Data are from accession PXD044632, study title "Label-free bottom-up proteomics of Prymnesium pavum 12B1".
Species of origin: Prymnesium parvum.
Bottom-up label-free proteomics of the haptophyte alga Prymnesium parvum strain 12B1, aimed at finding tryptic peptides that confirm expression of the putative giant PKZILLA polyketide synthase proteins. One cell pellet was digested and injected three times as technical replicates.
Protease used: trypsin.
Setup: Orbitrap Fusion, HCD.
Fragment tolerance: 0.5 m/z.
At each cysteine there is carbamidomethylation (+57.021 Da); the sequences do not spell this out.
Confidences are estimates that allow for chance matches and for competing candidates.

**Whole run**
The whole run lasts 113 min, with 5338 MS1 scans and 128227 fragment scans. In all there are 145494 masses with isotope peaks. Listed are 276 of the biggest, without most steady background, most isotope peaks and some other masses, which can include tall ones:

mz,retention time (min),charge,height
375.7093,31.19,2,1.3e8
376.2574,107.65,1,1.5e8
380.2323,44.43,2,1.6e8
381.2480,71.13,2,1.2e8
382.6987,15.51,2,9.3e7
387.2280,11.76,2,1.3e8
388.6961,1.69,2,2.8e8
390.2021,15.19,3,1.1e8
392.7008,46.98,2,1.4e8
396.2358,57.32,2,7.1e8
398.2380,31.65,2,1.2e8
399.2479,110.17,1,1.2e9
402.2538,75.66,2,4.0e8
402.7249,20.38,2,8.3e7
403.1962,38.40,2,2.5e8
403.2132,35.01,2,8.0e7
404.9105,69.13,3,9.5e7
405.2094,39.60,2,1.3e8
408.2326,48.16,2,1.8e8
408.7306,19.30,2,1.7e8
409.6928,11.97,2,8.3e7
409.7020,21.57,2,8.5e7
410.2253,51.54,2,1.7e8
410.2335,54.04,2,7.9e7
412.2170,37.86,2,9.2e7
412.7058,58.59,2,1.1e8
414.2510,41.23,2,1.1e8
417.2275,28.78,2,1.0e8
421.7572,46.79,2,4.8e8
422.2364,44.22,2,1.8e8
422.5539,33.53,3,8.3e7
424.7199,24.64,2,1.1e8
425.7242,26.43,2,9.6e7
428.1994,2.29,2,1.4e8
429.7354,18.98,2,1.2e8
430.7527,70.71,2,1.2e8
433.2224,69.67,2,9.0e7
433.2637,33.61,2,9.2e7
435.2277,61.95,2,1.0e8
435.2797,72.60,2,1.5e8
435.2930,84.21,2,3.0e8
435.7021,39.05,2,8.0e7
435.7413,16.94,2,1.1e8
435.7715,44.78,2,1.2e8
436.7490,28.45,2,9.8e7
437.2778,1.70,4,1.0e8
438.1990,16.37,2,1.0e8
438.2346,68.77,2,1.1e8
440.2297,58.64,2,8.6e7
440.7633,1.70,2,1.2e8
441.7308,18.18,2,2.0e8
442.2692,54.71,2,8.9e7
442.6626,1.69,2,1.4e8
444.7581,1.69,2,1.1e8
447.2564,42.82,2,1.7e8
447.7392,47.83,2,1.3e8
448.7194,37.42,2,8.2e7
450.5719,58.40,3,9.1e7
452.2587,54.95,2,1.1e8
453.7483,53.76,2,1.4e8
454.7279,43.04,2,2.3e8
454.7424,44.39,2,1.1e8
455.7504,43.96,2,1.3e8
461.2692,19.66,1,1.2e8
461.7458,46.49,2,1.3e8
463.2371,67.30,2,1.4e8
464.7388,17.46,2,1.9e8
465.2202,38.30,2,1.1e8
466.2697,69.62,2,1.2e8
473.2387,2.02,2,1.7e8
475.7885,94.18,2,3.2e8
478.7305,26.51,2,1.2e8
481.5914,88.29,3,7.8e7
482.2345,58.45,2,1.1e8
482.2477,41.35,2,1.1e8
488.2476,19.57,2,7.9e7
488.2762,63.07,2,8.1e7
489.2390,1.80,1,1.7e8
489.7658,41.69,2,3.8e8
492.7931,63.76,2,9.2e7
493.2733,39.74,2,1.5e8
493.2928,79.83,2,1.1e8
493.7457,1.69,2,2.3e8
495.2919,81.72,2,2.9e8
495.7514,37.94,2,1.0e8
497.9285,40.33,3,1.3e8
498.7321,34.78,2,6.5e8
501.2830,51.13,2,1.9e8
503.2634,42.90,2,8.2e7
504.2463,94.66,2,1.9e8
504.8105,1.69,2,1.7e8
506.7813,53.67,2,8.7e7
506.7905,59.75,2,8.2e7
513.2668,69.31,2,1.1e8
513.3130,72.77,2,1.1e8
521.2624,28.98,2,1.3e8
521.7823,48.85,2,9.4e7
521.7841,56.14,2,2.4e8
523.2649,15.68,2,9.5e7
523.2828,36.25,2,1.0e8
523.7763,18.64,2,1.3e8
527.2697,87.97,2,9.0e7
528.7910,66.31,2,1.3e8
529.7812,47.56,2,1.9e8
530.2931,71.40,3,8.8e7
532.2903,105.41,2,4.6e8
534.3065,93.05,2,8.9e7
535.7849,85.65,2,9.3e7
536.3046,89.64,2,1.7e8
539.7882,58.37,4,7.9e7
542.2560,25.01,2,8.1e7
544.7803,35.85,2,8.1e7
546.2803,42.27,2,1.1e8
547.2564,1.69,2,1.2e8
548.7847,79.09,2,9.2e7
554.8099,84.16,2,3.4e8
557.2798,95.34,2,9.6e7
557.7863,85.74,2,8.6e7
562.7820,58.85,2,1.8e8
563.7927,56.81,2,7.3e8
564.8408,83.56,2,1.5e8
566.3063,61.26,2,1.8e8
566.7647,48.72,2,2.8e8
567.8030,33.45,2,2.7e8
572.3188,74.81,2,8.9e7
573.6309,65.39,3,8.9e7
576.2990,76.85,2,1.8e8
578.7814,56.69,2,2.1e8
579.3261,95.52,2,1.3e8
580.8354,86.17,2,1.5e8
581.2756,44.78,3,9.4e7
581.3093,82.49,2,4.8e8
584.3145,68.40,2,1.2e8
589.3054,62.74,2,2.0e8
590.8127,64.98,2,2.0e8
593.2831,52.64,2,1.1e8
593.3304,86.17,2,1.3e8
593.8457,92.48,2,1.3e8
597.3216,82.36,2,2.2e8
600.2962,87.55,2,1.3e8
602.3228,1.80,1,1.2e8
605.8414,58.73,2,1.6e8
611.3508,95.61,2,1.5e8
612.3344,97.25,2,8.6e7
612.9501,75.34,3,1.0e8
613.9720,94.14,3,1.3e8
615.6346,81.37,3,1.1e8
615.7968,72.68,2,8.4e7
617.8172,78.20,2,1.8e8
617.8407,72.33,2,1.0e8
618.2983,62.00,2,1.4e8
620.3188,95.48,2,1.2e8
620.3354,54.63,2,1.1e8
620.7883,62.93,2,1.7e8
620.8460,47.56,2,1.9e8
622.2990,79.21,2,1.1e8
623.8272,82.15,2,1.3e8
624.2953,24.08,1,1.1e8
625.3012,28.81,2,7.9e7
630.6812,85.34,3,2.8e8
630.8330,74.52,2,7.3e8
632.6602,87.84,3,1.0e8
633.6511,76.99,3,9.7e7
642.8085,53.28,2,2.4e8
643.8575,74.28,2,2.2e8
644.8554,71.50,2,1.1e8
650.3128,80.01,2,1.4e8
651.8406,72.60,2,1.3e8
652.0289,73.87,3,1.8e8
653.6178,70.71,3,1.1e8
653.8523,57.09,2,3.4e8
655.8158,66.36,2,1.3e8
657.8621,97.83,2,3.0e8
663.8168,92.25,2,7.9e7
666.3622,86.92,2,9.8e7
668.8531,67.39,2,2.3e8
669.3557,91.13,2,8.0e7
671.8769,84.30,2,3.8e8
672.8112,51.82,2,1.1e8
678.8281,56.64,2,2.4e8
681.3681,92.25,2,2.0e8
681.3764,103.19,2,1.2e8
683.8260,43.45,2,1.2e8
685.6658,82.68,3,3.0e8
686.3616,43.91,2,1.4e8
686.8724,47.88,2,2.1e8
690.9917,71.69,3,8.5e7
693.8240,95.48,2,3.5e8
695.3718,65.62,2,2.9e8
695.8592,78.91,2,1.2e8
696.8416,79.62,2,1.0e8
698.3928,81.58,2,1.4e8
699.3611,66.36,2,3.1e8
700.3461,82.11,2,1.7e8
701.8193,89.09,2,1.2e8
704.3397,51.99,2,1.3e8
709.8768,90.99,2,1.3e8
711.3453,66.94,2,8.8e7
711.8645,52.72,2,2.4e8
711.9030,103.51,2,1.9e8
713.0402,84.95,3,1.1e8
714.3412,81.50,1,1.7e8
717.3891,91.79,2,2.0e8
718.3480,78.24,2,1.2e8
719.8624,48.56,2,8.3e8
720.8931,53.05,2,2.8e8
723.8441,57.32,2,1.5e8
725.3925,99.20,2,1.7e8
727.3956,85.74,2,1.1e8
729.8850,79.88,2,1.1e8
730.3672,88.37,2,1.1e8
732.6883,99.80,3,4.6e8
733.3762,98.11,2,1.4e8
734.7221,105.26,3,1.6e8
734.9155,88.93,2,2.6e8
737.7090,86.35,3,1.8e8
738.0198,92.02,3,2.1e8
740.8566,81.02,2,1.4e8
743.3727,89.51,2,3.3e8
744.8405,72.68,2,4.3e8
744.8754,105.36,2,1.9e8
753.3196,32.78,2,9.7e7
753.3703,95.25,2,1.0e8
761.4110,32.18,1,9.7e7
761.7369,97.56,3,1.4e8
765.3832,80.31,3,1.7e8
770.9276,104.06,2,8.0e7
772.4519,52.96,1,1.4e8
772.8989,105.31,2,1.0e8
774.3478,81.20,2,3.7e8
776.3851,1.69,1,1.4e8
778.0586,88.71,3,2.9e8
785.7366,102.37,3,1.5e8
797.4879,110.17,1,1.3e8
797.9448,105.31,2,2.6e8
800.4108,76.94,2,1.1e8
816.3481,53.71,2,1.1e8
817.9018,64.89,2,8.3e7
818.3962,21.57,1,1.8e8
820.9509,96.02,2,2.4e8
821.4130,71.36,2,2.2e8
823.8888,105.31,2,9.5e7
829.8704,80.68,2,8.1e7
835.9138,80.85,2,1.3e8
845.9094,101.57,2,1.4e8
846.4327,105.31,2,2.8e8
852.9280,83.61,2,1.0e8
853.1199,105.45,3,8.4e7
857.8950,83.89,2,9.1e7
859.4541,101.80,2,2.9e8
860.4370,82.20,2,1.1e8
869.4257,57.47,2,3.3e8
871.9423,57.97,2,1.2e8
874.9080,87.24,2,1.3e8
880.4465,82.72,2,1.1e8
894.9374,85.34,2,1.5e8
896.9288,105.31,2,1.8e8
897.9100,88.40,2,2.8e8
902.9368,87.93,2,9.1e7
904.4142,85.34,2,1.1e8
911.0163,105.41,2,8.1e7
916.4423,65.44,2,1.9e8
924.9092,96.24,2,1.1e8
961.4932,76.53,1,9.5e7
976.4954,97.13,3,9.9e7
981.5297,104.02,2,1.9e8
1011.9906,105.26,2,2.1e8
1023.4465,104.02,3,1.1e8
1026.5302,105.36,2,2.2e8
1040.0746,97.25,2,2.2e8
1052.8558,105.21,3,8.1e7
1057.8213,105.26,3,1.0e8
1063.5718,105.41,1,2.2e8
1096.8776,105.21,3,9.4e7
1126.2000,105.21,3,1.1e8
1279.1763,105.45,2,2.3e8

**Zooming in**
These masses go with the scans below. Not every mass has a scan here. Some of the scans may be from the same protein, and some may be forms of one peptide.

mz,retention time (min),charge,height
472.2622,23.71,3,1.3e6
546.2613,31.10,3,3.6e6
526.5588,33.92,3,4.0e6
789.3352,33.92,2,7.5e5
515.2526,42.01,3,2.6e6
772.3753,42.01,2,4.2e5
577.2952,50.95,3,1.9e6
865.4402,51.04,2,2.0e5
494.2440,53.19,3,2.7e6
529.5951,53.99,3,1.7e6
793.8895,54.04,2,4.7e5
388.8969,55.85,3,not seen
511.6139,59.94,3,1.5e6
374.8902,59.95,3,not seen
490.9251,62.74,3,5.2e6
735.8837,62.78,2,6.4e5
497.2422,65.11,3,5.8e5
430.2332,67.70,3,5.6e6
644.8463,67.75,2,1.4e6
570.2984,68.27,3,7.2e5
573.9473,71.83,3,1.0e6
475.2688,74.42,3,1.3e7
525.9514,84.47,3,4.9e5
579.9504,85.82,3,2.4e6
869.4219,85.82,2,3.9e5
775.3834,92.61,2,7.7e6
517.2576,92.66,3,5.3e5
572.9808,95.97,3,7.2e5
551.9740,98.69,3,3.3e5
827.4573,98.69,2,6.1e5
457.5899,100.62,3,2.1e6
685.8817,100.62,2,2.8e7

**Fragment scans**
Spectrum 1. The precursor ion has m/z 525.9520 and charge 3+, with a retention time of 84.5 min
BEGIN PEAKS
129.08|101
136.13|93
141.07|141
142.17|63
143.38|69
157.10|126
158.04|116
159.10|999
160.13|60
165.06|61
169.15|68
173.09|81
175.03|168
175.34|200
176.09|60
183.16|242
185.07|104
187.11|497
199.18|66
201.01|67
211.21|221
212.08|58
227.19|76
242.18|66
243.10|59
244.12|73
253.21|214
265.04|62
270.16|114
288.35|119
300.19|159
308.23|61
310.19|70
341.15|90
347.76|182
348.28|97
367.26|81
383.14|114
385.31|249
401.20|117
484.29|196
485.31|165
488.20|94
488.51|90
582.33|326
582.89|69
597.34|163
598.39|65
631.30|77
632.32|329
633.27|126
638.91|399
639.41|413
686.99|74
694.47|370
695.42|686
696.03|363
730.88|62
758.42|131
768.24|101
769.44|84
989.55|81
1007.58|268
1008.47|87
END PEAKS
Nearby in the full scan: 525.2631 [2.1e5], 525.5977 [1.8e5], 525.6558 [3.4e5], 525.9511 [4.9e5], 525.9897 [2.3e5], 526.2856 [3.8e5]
Possible identities:
- DALLRPYDGSSLLR	0.99
Source protein: Sulfatase N-terminal domain-containing protein (AB1Y20_017051, A0AB34IBI5)
Annotation: y1 = 175.34, y3 = 401.20, y4 = 488.20, y6 = 632.32, y9 = 1007.58, y10 2+ = 582.33, y11 2+ = 638.91, y12 2+ = 695.42, y13 2+ = 730.88, b2 = 187.11, b3 = 300.19, y1-H2O = 157.10, y2-H2O = 270.16, b2-H2O = 169.15, a2 = 159.10, a4 = 385.31, y2 or y5 2+ = 288.35, immonium Y = 136.13, y6 iso1 = 633.27, y9 iso1 = 1008.47

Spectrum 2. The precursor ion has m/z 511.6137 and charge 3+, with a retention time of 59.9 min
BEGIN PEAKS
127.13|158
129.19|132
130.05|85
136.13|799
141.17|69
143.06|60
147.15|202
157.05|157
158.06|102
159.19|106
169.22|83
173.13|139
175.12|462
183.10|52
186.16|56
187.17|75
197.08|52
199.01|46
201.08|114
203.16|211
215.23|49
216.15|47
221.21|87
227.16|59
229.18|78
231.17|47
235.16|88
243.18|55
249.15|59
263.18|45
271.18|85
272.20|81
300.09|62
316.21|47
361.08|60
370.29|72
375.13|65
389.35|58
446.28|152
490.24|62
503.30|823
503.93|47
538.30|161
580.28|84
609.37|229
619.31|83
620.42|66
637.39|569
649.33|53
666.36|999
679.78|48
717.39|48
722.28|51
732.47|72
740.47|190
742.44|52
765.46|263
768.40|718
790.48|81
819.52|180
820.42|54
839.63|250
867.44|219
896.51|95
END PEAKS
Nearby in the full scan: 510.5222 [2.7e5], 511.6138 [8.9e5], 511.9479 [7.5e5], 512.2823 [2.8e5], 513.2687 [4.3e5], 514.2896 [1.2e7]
Possible identities:
- VNRPAVMVYGGTIR	0.99
Source protein: dihydroxy-acid dehydratase (AB1Y20_002316, A0AB34J8S5)
Annotation: y1 = 175.12, y3 = 389.35, y4 = 446.28, y5 = 503.30, y6 = 666.36, y7 = 765.46, y8 = 896.51, y13 2+ = 717.39, b3 = 370.29, b5 = 538.30, b6 = 637.39, b7 = 768.40, b8 = 867.44, b13 2+ = 679.78, y1-H2O = 157.05, y2-NH3 = 271.18, y6-NH3 = 649.33, b2-NH3 = 197.08, b6-H2O = 619.31, a6 = 609.37, immonium Y = 136.13

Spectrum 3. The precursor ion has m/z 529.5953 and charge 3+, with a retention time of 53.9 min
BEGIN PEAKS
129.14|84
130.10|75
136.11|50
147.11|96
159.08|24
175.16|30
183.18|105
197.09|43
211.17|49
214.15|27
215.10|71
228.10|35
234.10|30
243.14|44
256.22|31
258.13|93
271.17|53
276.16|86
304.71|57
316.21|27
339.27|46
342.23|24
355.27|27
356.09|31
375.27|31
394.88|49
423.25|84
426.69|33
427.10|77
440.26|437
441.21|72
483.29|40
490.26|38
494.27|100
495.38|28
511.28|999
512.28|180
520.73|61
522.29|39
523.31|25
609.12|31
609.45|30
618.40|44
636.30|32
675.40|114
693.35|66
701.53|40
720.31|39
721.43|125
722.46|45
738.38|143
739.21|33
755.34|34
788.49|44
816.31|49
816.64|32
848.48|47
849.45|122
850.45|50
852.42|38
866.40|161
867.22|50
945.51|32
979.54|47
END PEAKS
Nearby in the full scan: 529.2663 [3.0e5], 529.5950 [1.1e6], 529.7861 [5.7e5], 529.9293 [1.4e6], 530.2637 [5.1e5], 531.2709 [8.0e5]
Possible identities:
- RAPDAPLQEDAFEK	0.99
Source protein: Protochlorophyllide reductase (AB1Y20_000445, A0AB34K4W9)
Annotation: y1 = 147.11, y2 = 276.16, y3 = 423.25, y4 = 494.27, y5 = 609.45, y6 = 738.38, y7 = 866.40, y8 = 979.54, b2 = 228.10, b4 = 440.26, b5 = 511.28, b7 = 721.43, b8 = 849.45, y2-H2O = 258.13, y6-H2O = 720.31, b2-NH3 = 211.17, a1 or y1-H2O = 129.14, b4 iso1 = 441.21, y4 iso1 = 495.38, b5 iso1 = 512.28, b7 iso1 = 722.46, y6 iso1 = 739.21, b8 iso1 = 850.45, y7 iso1 = 867.22

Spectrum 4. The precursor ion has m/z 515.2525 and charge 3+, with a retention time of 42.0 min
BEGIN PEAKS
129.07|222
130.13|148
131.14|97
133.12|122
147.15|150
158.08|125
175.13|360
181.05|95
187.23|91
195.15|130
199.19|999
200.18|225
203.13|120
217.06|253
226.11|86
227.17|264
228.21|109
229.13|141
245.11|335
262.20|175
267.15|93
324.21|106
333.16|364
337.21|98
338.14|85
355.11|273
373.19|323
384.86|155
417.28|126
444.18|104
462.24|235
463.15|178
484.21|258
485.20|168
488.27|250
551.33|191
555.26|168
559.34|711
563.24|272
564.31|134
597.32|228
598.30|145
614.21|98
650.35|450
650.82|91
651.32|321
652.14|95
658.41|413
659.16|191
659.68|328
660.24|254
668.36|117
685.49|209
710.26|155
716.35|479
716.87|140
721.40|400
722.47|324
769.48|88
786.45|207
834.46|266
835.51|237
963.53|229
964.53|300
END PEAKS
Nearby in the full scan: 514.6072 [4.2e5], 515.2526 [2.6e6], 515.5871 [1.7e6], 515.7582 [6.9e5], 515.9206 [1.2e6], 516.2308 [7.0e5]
Possible identities:
- LLCGHELASTEASR	0.99
Source protein: Uncharacterized protein (AB1Y20_004969, A0AB34J568)
Annotation: y1 = 175.13, y2 = 262.20, y3 = 333.16, y4 = 462.24, y5 = 563.24, y6 = 650.35, y7 = 721.40, y8 = 834.46, y9 = 963.53, y12 2+ = 659.68, b2 = 227.17, b6 = 710.26, b13 2+ = 685.49, y1-NH3 = 158.08, y2-NH3 = 245.11, b11-H2O 2+ = 597.32, a2 = 199.19, b4 or y4-H2O = 444.18, y5 iso1 = 564.31

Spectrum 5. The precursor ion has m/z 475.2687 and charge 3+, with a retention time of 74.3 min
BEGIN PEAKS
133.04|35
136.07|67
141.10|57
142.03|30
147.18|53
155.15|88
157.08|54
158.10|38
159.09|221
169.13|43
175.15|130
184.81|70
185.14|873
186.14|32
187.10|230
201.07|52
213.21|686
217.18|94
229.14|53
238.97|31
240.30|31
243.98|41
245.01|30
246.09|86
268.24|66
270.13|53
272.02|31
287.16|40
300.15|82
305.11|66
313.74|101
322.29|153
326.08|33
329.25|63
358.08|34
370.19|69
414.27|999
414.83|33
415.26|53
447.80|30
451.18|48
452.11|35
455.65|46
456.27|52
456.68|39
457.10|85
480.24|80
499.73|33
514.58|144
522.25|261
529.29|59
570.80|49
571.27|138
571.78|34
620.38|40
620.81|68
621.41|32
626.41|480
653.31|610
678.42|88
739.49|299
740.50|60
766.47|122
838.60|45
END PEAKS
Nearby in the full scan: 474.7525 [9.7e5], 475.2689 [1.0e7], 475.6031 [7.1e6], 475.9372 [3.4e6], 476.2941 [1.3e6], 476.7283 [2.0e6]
Possible identities:
- LAAEGAAGIVGGGRPK	0.40
Source protein: Major facilitator superfamily (MFS) profile domain-containing protein (AB1Y20_014601, A0AB34ICR9), if the peptide is right
Annotation: y1 = 147.18, y2 = 243.98, y4 = 457.10, y6 = 571.27, y14 2+ = 620.38, b2 = 185.14, y7-NH3 = 653.31, y8-NH3 = 766.47, a2 = 157.08, y14 3+ or a5 = 414.27

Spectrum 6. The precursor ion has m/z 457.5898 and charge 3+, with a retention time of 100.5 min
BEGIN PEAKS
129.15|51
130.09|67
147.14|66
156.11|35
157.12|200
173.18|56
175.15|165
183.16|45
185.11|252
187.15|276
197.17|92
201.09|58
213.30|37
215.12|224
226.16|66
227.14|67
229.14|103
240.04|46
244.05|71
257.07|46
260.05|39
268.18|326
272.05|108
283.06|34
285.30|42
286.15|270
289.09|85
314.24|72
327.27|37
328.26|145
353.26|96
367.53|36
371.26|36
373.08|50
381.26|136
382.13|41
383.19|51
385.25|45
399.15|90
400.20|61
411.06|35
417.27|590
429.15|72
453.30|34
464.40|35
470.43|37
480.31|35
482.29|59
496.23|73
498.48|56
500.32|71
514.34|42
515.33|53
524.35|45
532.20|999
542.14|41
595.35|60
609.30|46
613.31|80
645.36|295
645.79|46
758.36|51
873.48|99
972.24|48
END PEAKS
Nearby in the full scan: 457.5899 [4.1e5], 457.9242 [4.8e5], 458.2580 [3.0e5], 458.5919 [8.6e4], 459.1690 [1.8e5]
Possible identities:
- LATIVDIIDQNR	0.99
Source protein: Ribosomal protein L14e domain-containing protein (AB1Y20_003749, A0AB34J7U6)
Annotation: y1 = 175.15, y2 = 289.09, y3 = 417.27, y4 = 532.20, y5 = 645.36, y6 = 758.36, y7 = 873.48, b2 = 185.11, b3 = 286.15, b6 = 613.31, y2-NH3 = 272.05, b3-H2O = 268.18, b4-H2O = 381.26, b5-H2O = 480.31, b6-H2O = 595.35, a2 or y1-H2O = 157.12, b4 or y3-H2O = 399.15, b4-H2O iso1 = 382.13

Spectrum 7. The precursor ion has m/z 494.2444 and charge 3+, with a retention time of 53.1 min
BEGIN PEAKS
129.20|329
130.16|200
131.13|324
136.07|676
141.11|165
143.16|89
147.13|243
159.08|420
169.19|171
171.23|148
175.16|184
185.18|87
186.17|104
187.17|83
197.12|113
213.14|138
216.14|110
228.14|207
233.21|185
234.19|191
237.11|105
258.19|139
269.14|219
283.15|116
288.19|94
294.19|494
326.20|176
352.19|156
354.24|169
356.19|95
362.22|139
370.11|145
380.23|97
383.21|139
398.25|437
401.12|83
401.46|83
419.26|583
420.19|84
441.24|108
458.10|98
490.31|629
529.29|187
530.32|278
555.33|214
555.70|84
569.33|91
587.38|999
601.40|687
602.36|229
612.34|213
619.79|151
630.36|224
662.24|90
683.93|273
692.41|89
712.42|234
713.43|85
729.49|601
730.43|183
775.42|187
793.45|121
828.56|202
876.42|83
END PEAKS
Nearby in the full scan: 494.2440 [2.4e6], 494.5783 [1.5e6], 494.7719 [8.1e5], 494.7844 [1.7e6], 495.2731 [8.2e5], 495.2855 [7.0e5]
Possible identities:
- FIHMTYTPAGGASK	0.99
Source protein: Cytosol aminopeptidase domain-containing protein (AB1Y20_015781, A0AB34K1E9)
Annotation: y1 = 147.13, y2 = 234.19, y4 = 362.22, y5 = 419.26, y6 = 490.31, y7 = 587.38, y7 2+ = 294.19, b2 2+ = 131.13, b3 = 398.25, b4 = 529.29, b5 = 630.36, b6 = 793.45, y1-H2O = 129.20, y2-H2O = 216.14, y3-NH3 = 288.19, b3-H2O = 380.23, b5-H2O = 612.34, b6-H2O = 775.42, b7-H2O = 876.42, a2 = 233.21, immonium Y = 136.07, y5 iso1 = 420.19

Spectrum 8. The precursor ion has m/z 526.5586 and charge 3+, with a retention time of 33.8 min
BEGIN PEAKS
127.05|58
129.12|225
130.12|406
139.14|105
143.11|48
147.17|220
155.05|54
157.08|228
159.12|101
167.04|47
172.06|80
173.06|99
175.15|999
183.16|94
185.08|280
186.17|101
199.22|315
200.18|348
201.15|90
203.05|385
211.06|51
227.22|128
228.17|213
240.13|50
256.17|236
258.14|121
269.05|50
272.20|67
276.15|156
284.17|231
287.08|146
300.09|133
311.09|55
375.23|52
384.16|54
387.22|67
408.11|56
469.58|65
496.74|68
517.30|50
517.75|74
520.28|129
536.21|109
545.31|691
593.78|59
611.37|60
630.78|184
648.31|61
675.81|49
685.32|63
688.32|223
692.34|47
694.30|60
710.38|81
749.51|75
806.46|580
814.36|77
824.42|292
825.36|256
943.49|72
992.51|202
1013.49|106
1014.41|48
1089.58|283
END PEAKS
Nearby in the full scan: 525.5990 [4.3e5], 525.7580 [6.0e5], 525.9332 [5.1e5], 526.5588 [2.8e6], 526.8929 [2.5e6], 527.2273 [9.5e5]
Possible identities:
- DSDGNPWGTKDEEK	0.99
Source protein: CBM1 domain-containing protein (AB1Y20_011155, A0AB34IM24)
Annotation: y1 = 147.17, y2 = 276.15, y4 = 520.28, y5 = 648.31, y6 = 749.51, y7 = 806.46, y8 = 992.51, y8 2+ = 496.74, y9 = 1089.58, y9 2+ = 545.31, y11 2+ = 630.78, y12 2+ = 688.32, b2 = 203.05, y1-H2O = 129.12, y1-NH3 = 130.12, y2-H2O = 258.14, b2-H2O = 185.08, b3-H2O = 300.09, a2 = 175.15, immonium W = 159.12

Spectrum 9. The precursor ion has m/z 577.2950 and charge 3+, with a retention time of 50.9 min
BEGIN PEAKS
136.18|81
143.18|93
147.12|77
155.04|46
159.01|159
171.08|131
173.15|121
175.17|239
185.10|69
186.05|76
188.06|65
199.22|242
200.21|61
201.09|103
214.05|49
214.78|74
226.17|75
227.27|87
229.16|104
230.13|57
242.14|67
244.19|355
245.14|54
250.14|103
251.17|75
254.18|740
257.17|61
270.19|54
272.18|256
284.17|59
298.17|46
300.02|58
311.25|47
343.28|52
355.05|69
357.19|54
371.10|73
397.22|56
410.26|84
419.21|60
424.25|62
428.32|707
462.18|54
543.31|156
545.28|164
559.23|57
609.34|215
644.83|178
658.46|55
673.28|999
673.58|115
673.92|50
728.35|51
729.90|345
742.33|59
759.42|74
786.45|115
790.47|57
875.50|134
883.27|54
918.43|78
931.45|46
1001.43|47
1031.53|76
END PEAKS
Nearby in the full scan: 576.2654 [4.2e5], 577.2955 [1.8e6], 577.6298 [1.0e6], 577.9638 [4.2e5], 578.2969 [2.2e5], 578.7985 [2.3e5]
Possible identities:
- ASLLGAGAASTATDDPRR	0.99
Source protein: Rho GDP-dissociation inhibitor (AB1Y20_002617, A0AB34J9T0)
Annotation: y1 = 175.17, y3 = 428.32, y3 2+ = 214.78, y4 = 543.31, y5 = 658.46, y6 = 759.42, y8 = 931.45, y10 2+ = 545.28, y12 2+ = 609.34, y13 2+ = 644.83, y14 2+ = 673.28, y15 2+ = 729.90, y16 2+ = 786.45, b2 = 159.01, b3 = 272.18, y3-H2O = 410.26, y6-NH3 = 742.33, b3-H2O = 254.18, b5-H2O = 424.25, a3 = 244.19

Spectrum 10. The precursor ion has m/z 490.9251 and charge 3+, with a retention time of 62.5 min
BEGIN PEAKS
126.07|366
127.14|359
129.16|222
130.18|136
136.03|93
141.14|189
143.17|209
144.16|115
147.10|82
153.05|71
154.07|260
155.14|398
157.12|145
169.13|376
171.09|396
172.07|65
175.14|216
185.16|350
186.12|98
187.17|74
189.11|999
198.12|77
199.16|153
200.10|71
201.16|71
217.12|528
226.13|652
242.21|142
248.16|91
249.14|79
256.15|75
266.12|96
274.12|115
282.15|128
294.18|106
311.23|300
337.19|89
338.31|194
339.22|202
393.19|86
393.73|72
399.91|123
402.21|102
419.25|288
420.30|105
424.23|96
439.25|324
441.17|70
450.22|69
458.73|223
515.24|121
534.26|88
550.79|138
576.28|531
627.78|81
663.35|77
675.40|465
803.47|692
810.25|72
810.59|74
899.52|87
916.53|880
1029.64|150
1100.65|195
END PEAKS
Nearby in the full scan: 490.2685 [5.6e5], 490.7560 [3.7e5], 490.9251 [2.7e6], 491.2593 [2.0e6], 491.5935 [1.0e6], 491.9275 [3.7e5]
Possible identities:
- SEGPAILQVHTYR	0.99
Source protein: Transketolase-like pyrimidine-binding domain-containing protein (AB1Y20_007829, A0AB34ISY3)
Annotation: y1 = 175.14, y3 = 439.25, y4 = 576.28, y5 = 675.40, y6 = 803.47, y6 2+ = 402.21, y7 = 916.53, y7 2+ = 458.73, y8 = 1029.64, y8 2+ = 515.24, y9 = 1100.65, y9 2+ = 550.79, y11 2+ = 627.78, y11 3+ = 419.25, b2 = 217.12, b3 = 274.12, y1-H2O = 157.12, y6-H2O 2+ = 393.19, y7-NH3 = 899.52, b2-H2O = 199.16, b3-H2O = 256.15, b5-H2O = 424.23, a2 = 189.11, y2 or y5 2+ = 338.31, immonium Y = 136.03

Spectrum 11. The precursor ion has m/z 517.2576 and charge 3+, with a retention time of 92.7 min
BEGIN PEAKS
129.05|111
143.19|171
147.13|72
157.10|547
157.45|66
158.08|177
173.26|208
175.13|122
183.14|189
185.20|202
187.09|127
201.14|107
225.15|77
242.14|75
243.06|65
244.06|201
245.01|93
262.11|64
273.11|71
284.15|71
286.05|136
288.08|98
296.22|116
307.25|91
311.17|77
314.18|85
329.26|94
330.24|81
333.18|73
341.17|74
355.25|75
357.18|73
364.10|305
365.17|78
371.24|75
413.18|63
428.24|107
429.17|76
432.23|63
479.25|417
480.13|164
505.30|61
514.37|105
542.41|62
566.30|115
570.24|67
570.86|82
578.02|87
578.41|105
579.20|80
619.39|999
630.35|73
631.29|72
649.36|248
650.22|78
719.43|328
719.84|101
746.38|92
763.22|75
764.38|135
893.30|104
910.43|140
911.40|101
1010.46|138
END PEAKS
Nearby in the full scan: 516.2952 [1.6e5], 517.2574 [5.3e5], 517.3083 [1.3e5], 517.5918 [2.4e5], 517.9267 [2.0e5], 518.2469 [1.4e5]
Possible identities:
- ALADGLVFNAVDGCK	0.99
Source protein: Nucleoside-diphosphate kinase (AB1Y20_009877, A0AB34K7T1)
Annotation: y1 = 147.13, y2 = 307.25, y3 = 364.10, y4 = 479.25, y5 = 578.41, y6 = 649.36, y8 = 910.43, y9 2+ = 505.30, b2 = 185.20, b4 = 371.24, b5 = 428.24, y7-NH3 = 746.38, a2 = 157.10, y3 iso1 = 365.17, y4 iso1 = 480.13, y6 iso1 = 650.22, y8 iso1 = 911.40

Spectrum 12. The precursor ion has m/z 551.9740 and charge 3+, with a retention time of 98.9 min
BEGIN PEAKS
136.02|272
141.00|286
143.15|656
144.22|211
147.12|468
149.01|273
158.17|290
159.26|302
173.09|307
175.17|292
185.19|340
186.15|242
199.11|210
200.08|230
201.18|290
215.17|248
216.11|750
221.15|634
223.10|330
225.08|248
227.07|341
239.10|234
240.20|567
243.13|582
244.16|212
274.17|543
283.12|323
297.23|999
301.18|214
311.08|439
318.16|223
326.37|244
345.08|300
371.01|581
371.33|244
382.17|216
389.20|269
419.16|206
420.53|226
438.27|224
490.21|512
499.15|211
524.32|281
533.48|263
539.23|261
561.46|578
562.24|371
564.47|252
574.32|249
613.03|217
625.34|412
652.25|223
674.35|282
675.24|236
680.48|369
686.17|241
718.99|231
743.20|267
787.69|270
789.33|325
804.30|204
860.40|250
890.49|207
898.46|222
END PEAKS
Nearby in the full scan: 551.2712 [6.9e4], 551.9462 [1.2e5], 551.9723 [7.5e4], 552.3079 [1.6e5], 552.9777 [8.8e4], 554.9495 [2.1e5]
Possible identities:
- TNLPAQIEILATAGNK	0.99
Source protein: fumarate hydratase (AB1Y20_002565, A0AB34J9P3)
Annotation: y1 = 147.12, y3 = 318.16, y4 = 389.20, y5 = 490.21, y6 = 561.46, y7 = 674.35, b2 = 216.11, b6 = 625.34, y2-H2O = 243.13, b2-NH3 = 199.11, a3 or y3-NH3 = 301.18

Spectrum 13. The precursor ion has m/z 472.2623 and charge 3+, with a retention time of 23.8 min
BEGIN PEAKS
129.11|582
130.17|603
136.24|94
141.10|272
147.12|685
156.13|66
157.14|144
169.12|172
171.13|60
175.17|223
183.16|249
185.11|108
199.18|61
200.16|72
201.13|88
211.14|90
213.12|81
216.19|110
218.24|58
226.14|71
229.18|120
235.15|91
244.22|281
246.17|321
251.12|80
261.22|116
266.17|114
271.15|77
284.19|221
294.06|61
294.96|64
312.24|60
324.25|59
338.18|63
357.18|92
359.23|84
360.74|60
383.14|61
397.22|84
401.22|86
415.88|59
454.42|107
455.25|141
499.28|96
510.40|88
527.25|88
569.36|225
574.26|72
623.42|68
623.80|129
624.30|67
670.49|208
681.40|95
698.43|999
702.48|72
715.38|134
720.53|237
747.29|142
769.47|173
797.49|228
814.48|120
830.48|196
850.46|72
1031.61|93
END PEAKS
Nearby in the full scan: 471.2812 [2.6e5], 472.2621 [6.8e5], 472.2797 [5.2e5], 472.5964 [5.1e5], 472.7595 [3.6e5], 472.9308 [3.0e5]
Possible identities:
- APSQSSHPLILHK	0.99
Source protein: Phosphoribosyltransferase domain-containing protein (AB1Y20_004650, A0AB34IZE1)
Annotation: y1 = 147.12, y2 = 284.19, y3 2+ = 199.18, y4 = 510.40, y5 = 623.42, y5 2+ = 312.24, y6 = 720.53, y6 2+ = 360.74, y9 = 1031.61, y11 2+ = 623.80, b2 = 169.12, y1-H2O = 129.11, y1-NH3 = 130.17, y2-H2O = 266.17, a2 = 141.10

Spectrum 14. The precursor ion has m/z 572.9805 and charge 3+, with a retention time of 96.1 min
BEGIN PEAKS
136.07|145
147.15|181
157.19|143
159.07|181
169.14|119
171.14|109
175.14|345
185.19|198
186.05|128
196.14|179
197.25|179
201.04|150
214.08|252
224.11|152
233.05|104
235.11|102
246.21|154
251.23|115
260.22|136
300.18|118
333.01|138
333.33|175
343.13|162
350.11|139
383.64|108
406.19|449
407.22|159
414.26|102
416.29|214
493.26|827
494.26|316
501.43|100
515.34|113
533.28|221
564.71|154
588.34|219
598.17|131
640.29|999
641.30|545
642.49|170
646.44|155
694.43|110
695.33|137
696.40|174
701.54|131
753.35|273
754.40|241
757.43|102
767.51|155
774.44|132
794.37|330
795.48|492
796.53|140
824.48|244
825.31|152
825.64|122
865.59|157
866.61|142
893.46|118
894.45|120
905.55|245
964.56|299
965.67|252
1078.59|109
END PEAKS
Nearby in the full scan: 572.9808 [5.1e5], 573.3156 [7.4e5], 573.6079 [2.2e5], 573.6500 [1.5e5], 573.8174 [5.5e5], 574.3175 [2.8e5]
Possible identities:
- VNLRDPVVALFSGSSR	0.99
Source protein: NADPH-dependent FMN reductase-like domain-containing protein (AB1Y20_005641, A0AB34J3X6)
Annotation: y1 = 175.14, y4 = 406.19, y5 = 493.26, y6 = 640.29, y7 = 753.35, y8 = 824.48, b2 = 214.08, b6 = 695.33, b7 = 794.37, b8 = 893.46, b9 = 964.56, b2-H2O = 196.14, y4 iso1 = 407.22, y5 iso1 = 494.26, y6 iso1 = 641.30, y8 iso1 = 825.31

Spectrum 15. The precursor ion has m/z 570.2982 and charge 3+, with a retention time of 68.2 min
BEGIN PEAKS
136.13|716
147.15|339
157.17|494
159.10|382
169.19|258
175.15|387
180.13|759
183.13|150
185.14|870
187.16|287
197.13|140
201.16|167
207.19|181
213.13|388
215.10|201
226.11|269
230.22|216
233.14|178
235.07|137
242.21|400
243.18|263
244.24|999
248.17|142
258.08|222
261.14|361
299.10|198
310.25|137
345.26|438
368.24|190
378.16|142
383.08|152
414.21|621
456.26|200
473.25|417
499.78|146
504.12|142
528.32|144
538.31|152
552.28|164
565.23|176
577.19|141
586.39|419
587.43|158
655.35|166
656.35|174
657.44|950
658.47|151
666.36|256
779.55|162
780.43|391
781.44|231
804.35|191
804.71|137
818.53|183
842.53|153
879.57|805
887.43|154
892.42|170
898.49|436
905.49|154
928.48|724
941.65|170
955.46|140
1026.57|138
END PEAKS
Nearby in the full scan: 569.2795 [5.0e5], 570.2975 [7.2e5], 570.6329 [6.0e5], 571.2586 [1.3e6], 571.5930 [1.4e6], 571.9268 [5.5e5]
Possible identities:
- LKPGGSDYSFAIQTPK	0.99
Source protein: Calmodulin (AB1Y20_003034, A0AB34JAQ5)
Annotation: y1 = 147.15, y2 = 244.24, y3 = 345.26, y4 = 473.25, y5 = 586.39, y6 = 657.44, y7 = 804.35, b2 = 242.21, b7 = 655.35, b8 = 818.53, b9 = 905.49, y4-NH3 = 456.26, b9-H2O = 887.43, immonium Y = 136.13, y5 iso1 = 587.43, y6 iso1 = 658.47

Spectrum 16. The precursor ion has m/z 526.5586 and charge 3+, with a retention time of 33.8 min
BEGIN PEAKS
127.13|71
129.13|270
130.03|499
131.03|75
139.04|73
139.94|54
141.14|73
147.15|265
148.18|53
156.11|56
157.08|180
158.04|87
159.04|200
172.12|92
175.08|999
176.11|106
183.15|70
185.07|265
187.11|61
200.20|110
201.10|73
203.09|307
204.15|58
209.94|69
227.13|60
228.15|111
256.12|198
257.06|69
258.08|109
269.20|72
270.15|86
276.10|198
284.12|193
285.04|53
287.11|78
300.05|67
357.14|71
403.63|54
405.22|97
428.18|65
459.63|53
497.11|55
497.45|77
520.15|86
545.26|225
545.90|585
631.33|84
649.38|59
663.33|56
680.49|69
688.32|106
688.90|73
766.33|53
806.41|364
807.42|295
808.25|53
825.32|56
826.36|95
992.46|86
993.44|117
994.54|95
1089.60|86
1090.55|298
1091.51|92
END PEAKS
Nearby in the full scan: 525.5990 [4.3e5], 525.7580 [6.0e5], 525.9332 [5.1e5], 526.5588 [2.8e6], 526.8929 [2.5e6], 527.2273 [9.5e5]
The same precursor as scan 8 and at about the same time. Shared peaks include scan 8's y1, y2, y4, y7, y8, y9, y9 2+ and y12 2+.
Possible identities:
- DSDGNPWGTKDEEK	0.99
Source protein: CBM1 domain-containing protein (AB1Y20_011155, A0AB34IM24)
Annotation: y1 = 147.15, y2 = 276.10, y3 = 405.22, y4 = 520.15, y7 = 806.41, y7 2+ = 403.63, y8 = 992.46, y9 = 1089.60, y9 2+ = 545.26, y12 2+ = 688.32, b2 = 203.09, y1-H2O = 129.13, y2-H2O = 258.08, b2-H2O = 185.07, b3-H2O = 300.05, b4-H2O = 357.14, a2 = 175.08, immonium W = 159.04

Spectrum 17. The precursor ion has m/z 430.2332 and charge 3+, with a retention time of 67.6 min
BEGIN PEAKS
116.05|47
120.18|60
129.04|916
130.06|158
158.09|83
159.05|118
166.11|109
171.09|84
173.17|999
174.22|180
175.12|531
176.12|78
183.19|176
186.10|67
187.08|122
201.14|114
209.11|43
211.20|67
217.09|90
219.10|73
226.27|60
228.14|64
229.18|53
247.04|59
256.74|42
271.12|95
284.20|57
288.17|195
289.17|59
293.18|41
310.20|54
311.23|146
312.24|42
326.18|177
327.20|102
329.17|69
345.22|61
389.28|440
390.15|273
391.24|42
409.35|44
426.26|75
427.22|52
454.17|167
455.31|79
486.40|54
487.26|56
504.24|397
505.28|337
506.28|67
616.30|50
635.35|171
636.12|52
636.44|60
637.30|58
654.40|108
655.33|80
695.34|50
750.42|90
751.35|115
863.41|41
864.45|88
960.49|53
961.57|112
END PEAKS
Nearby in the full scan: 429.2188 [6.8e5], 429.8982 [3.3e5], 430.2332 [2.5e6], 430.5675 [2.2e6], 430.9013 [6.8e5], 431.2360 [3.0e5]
Possible identities:
- SLKPLDMDTLR	0.99
Source protein: Transketolase-like pyrimidine-binding domain-containing protein (AB1Y20_007829, A0AB34ISY3)
Annotation: y1 = 175.12, y2 = 288.17, y3 = 389.28, y4 = 504.24, y5 = 635.35, y6 = 750.42, y7 = 863.41, y8 = 960.49, b2 = 201.14, b3 = 329.17, b4 = 426.26, b6 = 654.40, y1-NH3 = 158.09, y2-NH3 = 271.12, y4-NH3 = 487.26, b2-H2O = 183.19, b3-H2O = 311.23, b4-NH3 = 409.35, a2 = 173.17

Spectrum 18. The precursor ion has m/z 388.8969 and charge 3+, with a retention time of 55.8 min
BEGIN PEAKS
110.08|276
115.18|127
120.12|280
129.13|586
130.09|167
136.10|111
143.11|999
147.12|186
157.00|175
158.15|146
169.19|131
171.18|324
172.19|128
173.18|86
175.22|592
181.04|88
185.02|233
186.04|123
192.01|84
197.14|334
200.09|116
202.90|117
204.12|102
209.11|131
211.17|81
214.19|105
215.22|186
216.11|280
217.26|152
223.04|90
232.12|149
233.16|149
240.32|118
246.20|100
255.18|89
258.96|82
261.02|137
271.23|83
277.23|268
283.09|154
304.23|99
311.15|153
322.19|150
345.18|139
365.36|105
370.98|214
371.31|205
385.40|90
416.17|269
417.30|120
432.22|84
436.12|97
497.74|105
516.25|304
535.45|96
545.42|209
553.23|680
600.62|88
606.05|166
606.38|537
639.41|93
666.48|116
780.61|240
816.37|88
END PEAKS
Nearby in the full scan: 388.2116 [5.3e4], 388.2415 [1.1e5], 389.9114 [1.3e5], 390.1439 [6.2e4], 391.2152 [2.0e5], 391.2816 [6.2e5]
Possible identities:
- AVLTNIHALGR	0.99
Source protein: Calponin-homology (CH) domain-containing protein (AB1Y20_000611, A0AB34K6B8)
Annotation: y1 = 175.22, y2 = 232.12, y3 = 345.18, y4 = 416.17, y5 = 553.23, y5 2+ = 277.23, y6 = 666.48, y7 = 780.61, b2 = 171.18, b4 = 385.40, y2-H2O = 214.19, a2 = 143.11, immonium H = 110.08

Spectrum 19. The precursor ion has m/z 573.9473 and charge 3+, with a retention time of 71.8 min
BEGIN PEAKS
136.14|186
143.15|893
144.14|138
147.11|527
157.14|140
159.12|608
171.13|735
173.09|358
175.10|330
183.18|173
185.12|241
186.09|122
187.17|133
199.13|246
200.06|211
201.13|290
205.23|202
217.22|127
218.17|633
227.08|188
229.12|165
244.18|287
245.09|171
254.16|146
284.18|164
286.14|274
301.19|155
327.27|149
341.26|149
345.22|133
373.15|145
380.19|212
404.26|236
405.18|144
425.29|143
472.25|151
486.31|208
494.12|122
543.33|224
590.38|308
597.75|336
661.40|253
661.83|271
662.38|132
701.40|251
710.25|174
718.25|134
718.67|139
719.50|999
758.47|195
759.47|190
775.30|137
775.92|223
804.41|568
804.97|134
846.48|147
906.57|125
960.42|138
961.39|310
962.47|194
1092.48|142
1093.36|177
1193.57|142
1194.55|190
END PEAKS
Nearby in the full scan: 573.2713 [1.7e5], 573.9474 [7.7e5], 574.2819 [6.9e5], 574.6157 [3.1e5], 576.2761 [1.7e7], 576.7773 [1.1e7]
Possible identities:
- LGIDGATMDKQWGEAK	0.99
Source protein: Nucleoside-diphosphate kinase (AB1Y20_009877, A0AB34K7T1)
Annotation: y1 = 147.11, y2 = 218.17, y4 = 404.26, y5 = 590.38, y6 = 718.25, y7 = 846.48, y8 = 961.39, y9 = 1092.48, y10 = 1193.57, y10 2+ = 597.75, y12 2+ = 661.40, y14 2+ = 775.30, b2 = 171.13, b3 = 284.18, b8 2+ = 380.19, y2-NH3 = 201.13, a2 = 143.15, immonium W = 159.12, y8 iso1 = 962.47

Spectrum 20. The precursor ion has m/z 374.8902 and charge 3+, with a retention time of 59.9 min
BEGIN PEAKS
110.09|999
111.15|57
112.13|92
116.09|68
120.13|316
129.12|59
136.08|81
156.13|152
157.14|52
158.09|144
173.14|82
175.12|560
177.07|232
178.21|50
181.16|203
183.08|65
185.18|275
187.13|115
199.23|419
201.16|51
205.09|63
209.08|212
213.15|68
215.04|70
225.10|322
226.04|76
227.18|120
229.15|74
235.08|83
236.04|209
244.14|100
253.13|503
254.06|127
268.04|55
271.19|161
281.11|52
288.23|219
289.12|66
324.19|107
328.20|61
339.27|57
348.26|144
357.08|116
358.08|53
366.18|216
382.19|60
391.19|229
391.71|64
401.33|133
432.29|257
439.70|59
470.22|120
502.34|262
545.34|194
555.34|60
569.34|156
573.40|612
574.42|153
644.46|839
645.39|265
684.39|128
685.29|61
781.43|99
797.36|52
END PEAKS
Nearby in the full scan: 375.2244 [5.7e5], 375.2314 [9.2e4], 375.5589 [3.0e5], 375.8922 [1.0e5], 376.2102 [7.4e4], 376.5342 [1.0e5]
Possible identities:
- LLDHAATLLR	0.99
Source protein: NADPH-dependent FMN reductase-like domain-containing protein (AB1Y20_005641, A0AB34J3X6)
Annotation: y1 = 175.12, y2 = 288.23, y3 = 401.33, y3 2+ = 201.16, y4 = 502.34, y5 = 573.40, y6 = 644.46, y7 = 781.43, y7 2+ = 391.19, b2 = 227.18, y1-NH3 = 158.09, y2-NH3 = 271.19, y5-H2O = 555.34, b3-H2O = 324.19, a2 = 199.23, immonium H = 110.09, y5 iso1 = 574.42, y6 iso1 = 645.39

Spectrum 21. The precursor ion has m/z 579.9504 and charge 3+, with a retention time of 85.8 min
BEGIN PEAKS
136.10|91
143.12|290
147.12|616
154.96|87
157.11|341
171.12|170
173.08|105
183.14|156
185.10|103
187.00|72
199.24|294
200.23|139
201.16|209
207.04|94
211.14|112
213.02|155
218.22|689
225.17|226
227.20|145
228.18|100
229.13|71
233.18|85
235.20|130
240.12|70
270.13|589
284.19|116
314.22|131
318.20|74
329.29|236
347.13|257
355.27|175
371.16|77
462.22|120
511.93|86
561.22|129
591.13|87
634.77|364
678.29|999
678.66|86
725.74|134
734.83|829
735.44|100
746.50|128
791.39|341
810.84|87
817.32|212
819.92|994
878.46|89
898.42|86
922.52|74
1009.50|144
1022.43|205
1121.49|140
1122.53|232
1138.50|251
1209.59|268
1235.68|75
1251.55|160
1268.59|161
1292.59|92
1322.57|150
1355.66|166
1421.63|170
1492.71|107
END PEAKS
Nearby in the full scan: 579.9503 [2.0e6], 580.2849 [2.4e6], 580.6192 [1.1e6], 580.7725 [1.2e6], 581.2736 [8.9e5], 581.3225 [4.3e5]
Possible identities:
- VGLLSFVCRDEDEAK	0.99
Source protein: Aspartate aminotransferase (AB1Y20_003355, A0AB34JDE6)
Annotation: y1 = 147.12, y2 = 218.22, y3 = 347.13, y4 = 462.22, y5 = 591.13, y8 = 1022.43, y8 2+ = 511.93, y9 = 1121.49, y9 2+ = 561.22, y10 = 1268.59, y10 2+ = 634.77, y11 = 1355.66, y11 2+ = 678.29, y12 2+ = 734.83, y13 2+ = 791.39, y14 2+ = 819.92, b2 = 157.11, b3 = 270.13, y2-NH3 = 201.16, y3-H2O = 329.29, y10-NH3 = 1251.55, a4 = 355.27

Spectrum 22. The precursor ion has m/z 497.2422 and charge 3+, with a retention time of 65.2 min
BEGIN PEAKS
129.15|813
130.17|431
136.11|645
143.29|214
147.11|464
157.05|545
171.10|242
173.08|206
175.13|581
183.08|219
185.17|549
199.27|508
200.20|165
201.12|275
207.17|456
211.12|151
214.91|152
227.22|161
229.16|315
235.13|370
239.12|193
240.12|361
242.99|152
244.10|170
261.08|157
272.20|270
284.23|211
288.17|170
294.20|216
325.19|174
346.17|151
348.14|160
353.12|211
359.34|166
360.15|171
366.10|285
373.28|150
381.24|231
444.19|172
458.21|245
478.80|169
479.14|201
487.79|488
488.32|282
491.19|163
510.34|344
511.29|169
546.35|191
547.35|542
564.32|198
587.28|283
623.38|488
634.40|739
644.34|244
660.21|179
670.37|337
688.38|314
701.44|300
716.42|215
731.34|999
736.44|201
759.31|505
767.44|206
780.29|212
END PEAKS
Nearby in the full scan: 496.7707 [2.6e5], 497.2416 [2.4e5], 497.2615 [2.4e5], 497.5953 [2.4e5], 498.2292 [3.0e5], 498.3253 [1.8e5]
Possible identities:
- RDWETAPSGMLAR	0.98
Source protein: Rho GDP-dissociation inhibitor (AB1Y20_002617, A0AB34J9T0)
Annotation: y1 = 175.13, y3 = 359.34, y5 = 547.35, y6 = 634.40, y7 = 731.34, b2 = 272.20, b3 = 458.21, b4 = 587.28, b4 2+ = 294.20, b5 = 688.38, b6 = 759.31, a1 = 129.15, a2 = 244.10

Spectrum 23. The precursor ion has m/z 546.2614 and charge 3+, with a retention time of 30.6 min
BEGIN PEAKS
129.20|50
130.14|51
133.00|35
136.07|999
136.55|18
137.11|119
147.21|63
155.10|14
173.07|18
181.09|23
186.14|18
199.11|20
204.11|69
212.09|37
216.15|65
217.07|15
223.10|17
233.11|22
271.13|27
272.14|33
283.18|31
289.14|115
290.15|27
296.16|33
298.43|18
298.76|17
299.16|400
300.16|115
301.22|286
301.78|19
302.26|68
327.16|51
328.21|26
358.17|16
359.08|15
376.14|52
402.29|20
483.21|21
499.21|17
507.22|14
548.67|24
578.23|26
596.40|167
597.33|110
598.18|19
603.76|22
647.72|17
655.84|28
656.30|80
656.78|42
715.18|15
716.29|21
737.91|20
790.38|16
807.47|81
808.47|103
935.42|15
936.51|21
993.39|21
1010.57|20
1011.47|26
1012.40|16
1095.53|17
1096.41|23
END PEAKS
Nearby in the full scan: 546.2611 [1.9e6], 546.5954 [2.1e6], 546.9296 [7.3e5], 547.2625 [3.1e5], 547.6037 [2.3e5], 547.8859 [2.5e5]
Possible identities:
- YYSQCKPNPPTPGK	0.99
Source protein: CBM1 domain-containing protein (AB1Y20_011155, A0AB34IM24)
Annotation: y1 = 147.21, y2 = 204.11, y3 = 301.22, y6 = 596.40, y8 = 807.47, y12 2+ = 656.30, b2 = 327.16, y1-H2O = 129.20, y1-NH3 = 130.14, y3-H2O = 283.18, a2 = 299.16, immonium Y = 136.07

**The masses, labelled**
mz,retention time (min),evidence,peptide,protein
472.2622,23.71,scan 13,APSQSSHPLILHK,Phosphoribosyltransferase domain-containing protein (A0AB34IZE1)
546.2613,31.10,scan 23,YYSQCKPNPPTPGK,CBM1 domain-containing protein (A0AB34IM24)
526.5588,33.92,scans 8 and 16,DSDGNPWGTKDEEK,CBM1 domain-containing protein (A0AB34IM24)
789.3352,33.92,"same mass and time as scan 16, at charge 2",DSDGNPWGTKDEEK,CBM1 domain-containing protein (A0AB34IM24)
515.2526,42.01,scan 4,LLCGHELASTEASR,Uncharacterized protein (A0AB34J568)
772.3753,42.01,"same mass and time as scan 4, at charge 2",LLCGHELASTEASR,Uncharacterized protein (A0AB34J568)
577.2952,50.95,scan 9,ASLLGAGAASTATDDPRR,Rho GDP-dissociation inhibitor (A0AB34J9T0)
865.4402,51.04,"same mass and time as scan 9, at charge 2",ASLLGAGAASTATDDPRR,Rho GDP-dissociation inhibitor (A0AB34J9T0)
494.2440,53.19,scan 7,FIHMTYTPAGGASK,Cytosol aminopeptidase domain-containing protein (A0AB34K1E9)
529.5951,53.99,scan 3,RAPDAPLQEDAFEK,Protochlorophyllide reductase (A0AB34K4W9)
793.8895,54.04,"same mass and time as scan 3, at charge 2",RAPDAPLQEDAFEK,Protochlorophyllide reductase (A0AB34K4W9)
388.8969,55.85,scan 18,AVLTNIHALGR,Calponin-homology (CH) domain-containing protein (A0AB34K6B8)
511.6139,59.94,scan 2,VNRPAVMVYGGTIR,dihydroxy-acid dehydratase (A0AB34J8S5)
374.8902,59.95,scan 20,LLDHAATLLR,NADPH-dependent FMN reductase-like domain-containing protein (A0AB34J3X6)
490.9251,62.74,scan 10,SEGPAILQVHTYR,Transketolase-like pyrimidine-binding domain-containing protein (A0AB34ISY3)
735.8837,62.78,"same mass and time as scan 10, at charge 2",SEGPAILQVHTYR,Transketolase-like pyrimidine-binding domain-containing protein (A0AB34ISY3)
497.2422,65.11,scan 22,RDWETAPSGMLAR,Rho GDP-dissociation inhibitor (A0AB34J9T0)
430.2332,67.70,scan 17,SLKPLDMDTLR,Transketolase-like pyrimidine-binding domain-containing protein (A0AB34ISY3)
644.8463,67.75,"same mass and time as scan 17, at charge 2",SLKPLDMDTLR,Transketolase-like pyrimidine-binding domain-containing protein (A0AB34ISY3)
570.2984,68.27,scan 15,LKPGGSDYSFAIQTPK,Calmodulin (A0AB34JAQ5)
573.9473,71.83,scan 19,LGIDGATMDKQWGEAK,Nucleoside-diphosphate kinase (A0AB34K7T1)
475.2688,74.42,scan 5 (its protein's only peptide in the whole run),LAAEGAAGIVGGGRPK (only a guess),"Major facilitator superfamily (MFS) profile domain-containing protein (A0AB34ICR9), if the peptide is right (rests on one peptide)"
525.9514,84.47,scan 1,DALLRPYDGSSLLR,Sulfatase N-terminal domain-containing protein (A0AB34IBI5)
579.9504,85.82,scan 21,VGLLSFVCRDEDEAK,Aspartate aminotransferase (A0AB34JDE6)
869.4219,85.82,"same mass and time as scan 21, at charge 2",VGLLSFVCRDEDEAK,Aspartate aminotransferase (A0AB34JDE6)
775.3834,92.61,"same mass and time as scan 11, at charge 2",ALADGLVFNAVDGCK,Nucleoside-diphosphate kinase (A0AB34K7T1)
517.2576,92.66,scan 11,ALADGLVFNAVDGCK,Nucleoside-diphosphate kinase (A0AB34K7T1)
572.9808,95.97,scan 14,VNLRDPVVALFSGSSR,NADPH-dependent FMN reductase-like domain-containing protein (A0AB34J3X6)
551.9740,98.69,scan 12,TNLPAQIEILATAGNK,fumarate hydratase (A0AB34J9P3)
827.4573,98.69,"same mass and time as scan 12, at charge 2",TNLPAQIEILATAGNK,fumarate hydratase (A0AB34J9P3)
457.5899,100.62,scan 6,LATIVDIIDQNR,Ribosomal protein L14e domain-containing protein (A0AB34J7U6)
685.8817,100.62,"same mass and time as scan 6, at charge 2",LATIVDIIDQNR,Ribosomal protein L14e domain-containing protein (A0AB34J7U6)

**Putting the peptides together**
- Scans 8, 16 and 23: 2 peptides of CBM1 domain-containing protein (AB1Y20_011155, A0AB34IM24). These scans cover residues 93-106 and 118-131 of its 231 residues.
- Scans 9 and 22: 2 peptides of Rho GDP-dissociation inhibitor (AB1Y20_002617, A0AB34J9T0). These scans cover residues 48-65 and 155-167 of its 198 residues.
- Scans 10 and 17: 2 peptides of Transketolase-like pyrimidine-binding domain-containing protein (AB1Y20_007829, A0AB34ISY3). These scans cover residues 326-338 and 709-719 of its 799 residues.
- Scans 11 and 19: 2 peptides of Nucleoside-diphosphate kinase (AB1Y20_009877, A0AB34K7T1). These scans cover residues 301-315 and 317-332 of its 375 residues.
- Scans 14 and 20: 2 peptides of NADPH-dependent FMN reductase-like domain-containing protein (AB1Y20_005641, A0AB34J3X6). These scans cover residues 3-18 and 26-35 of its 233 residues.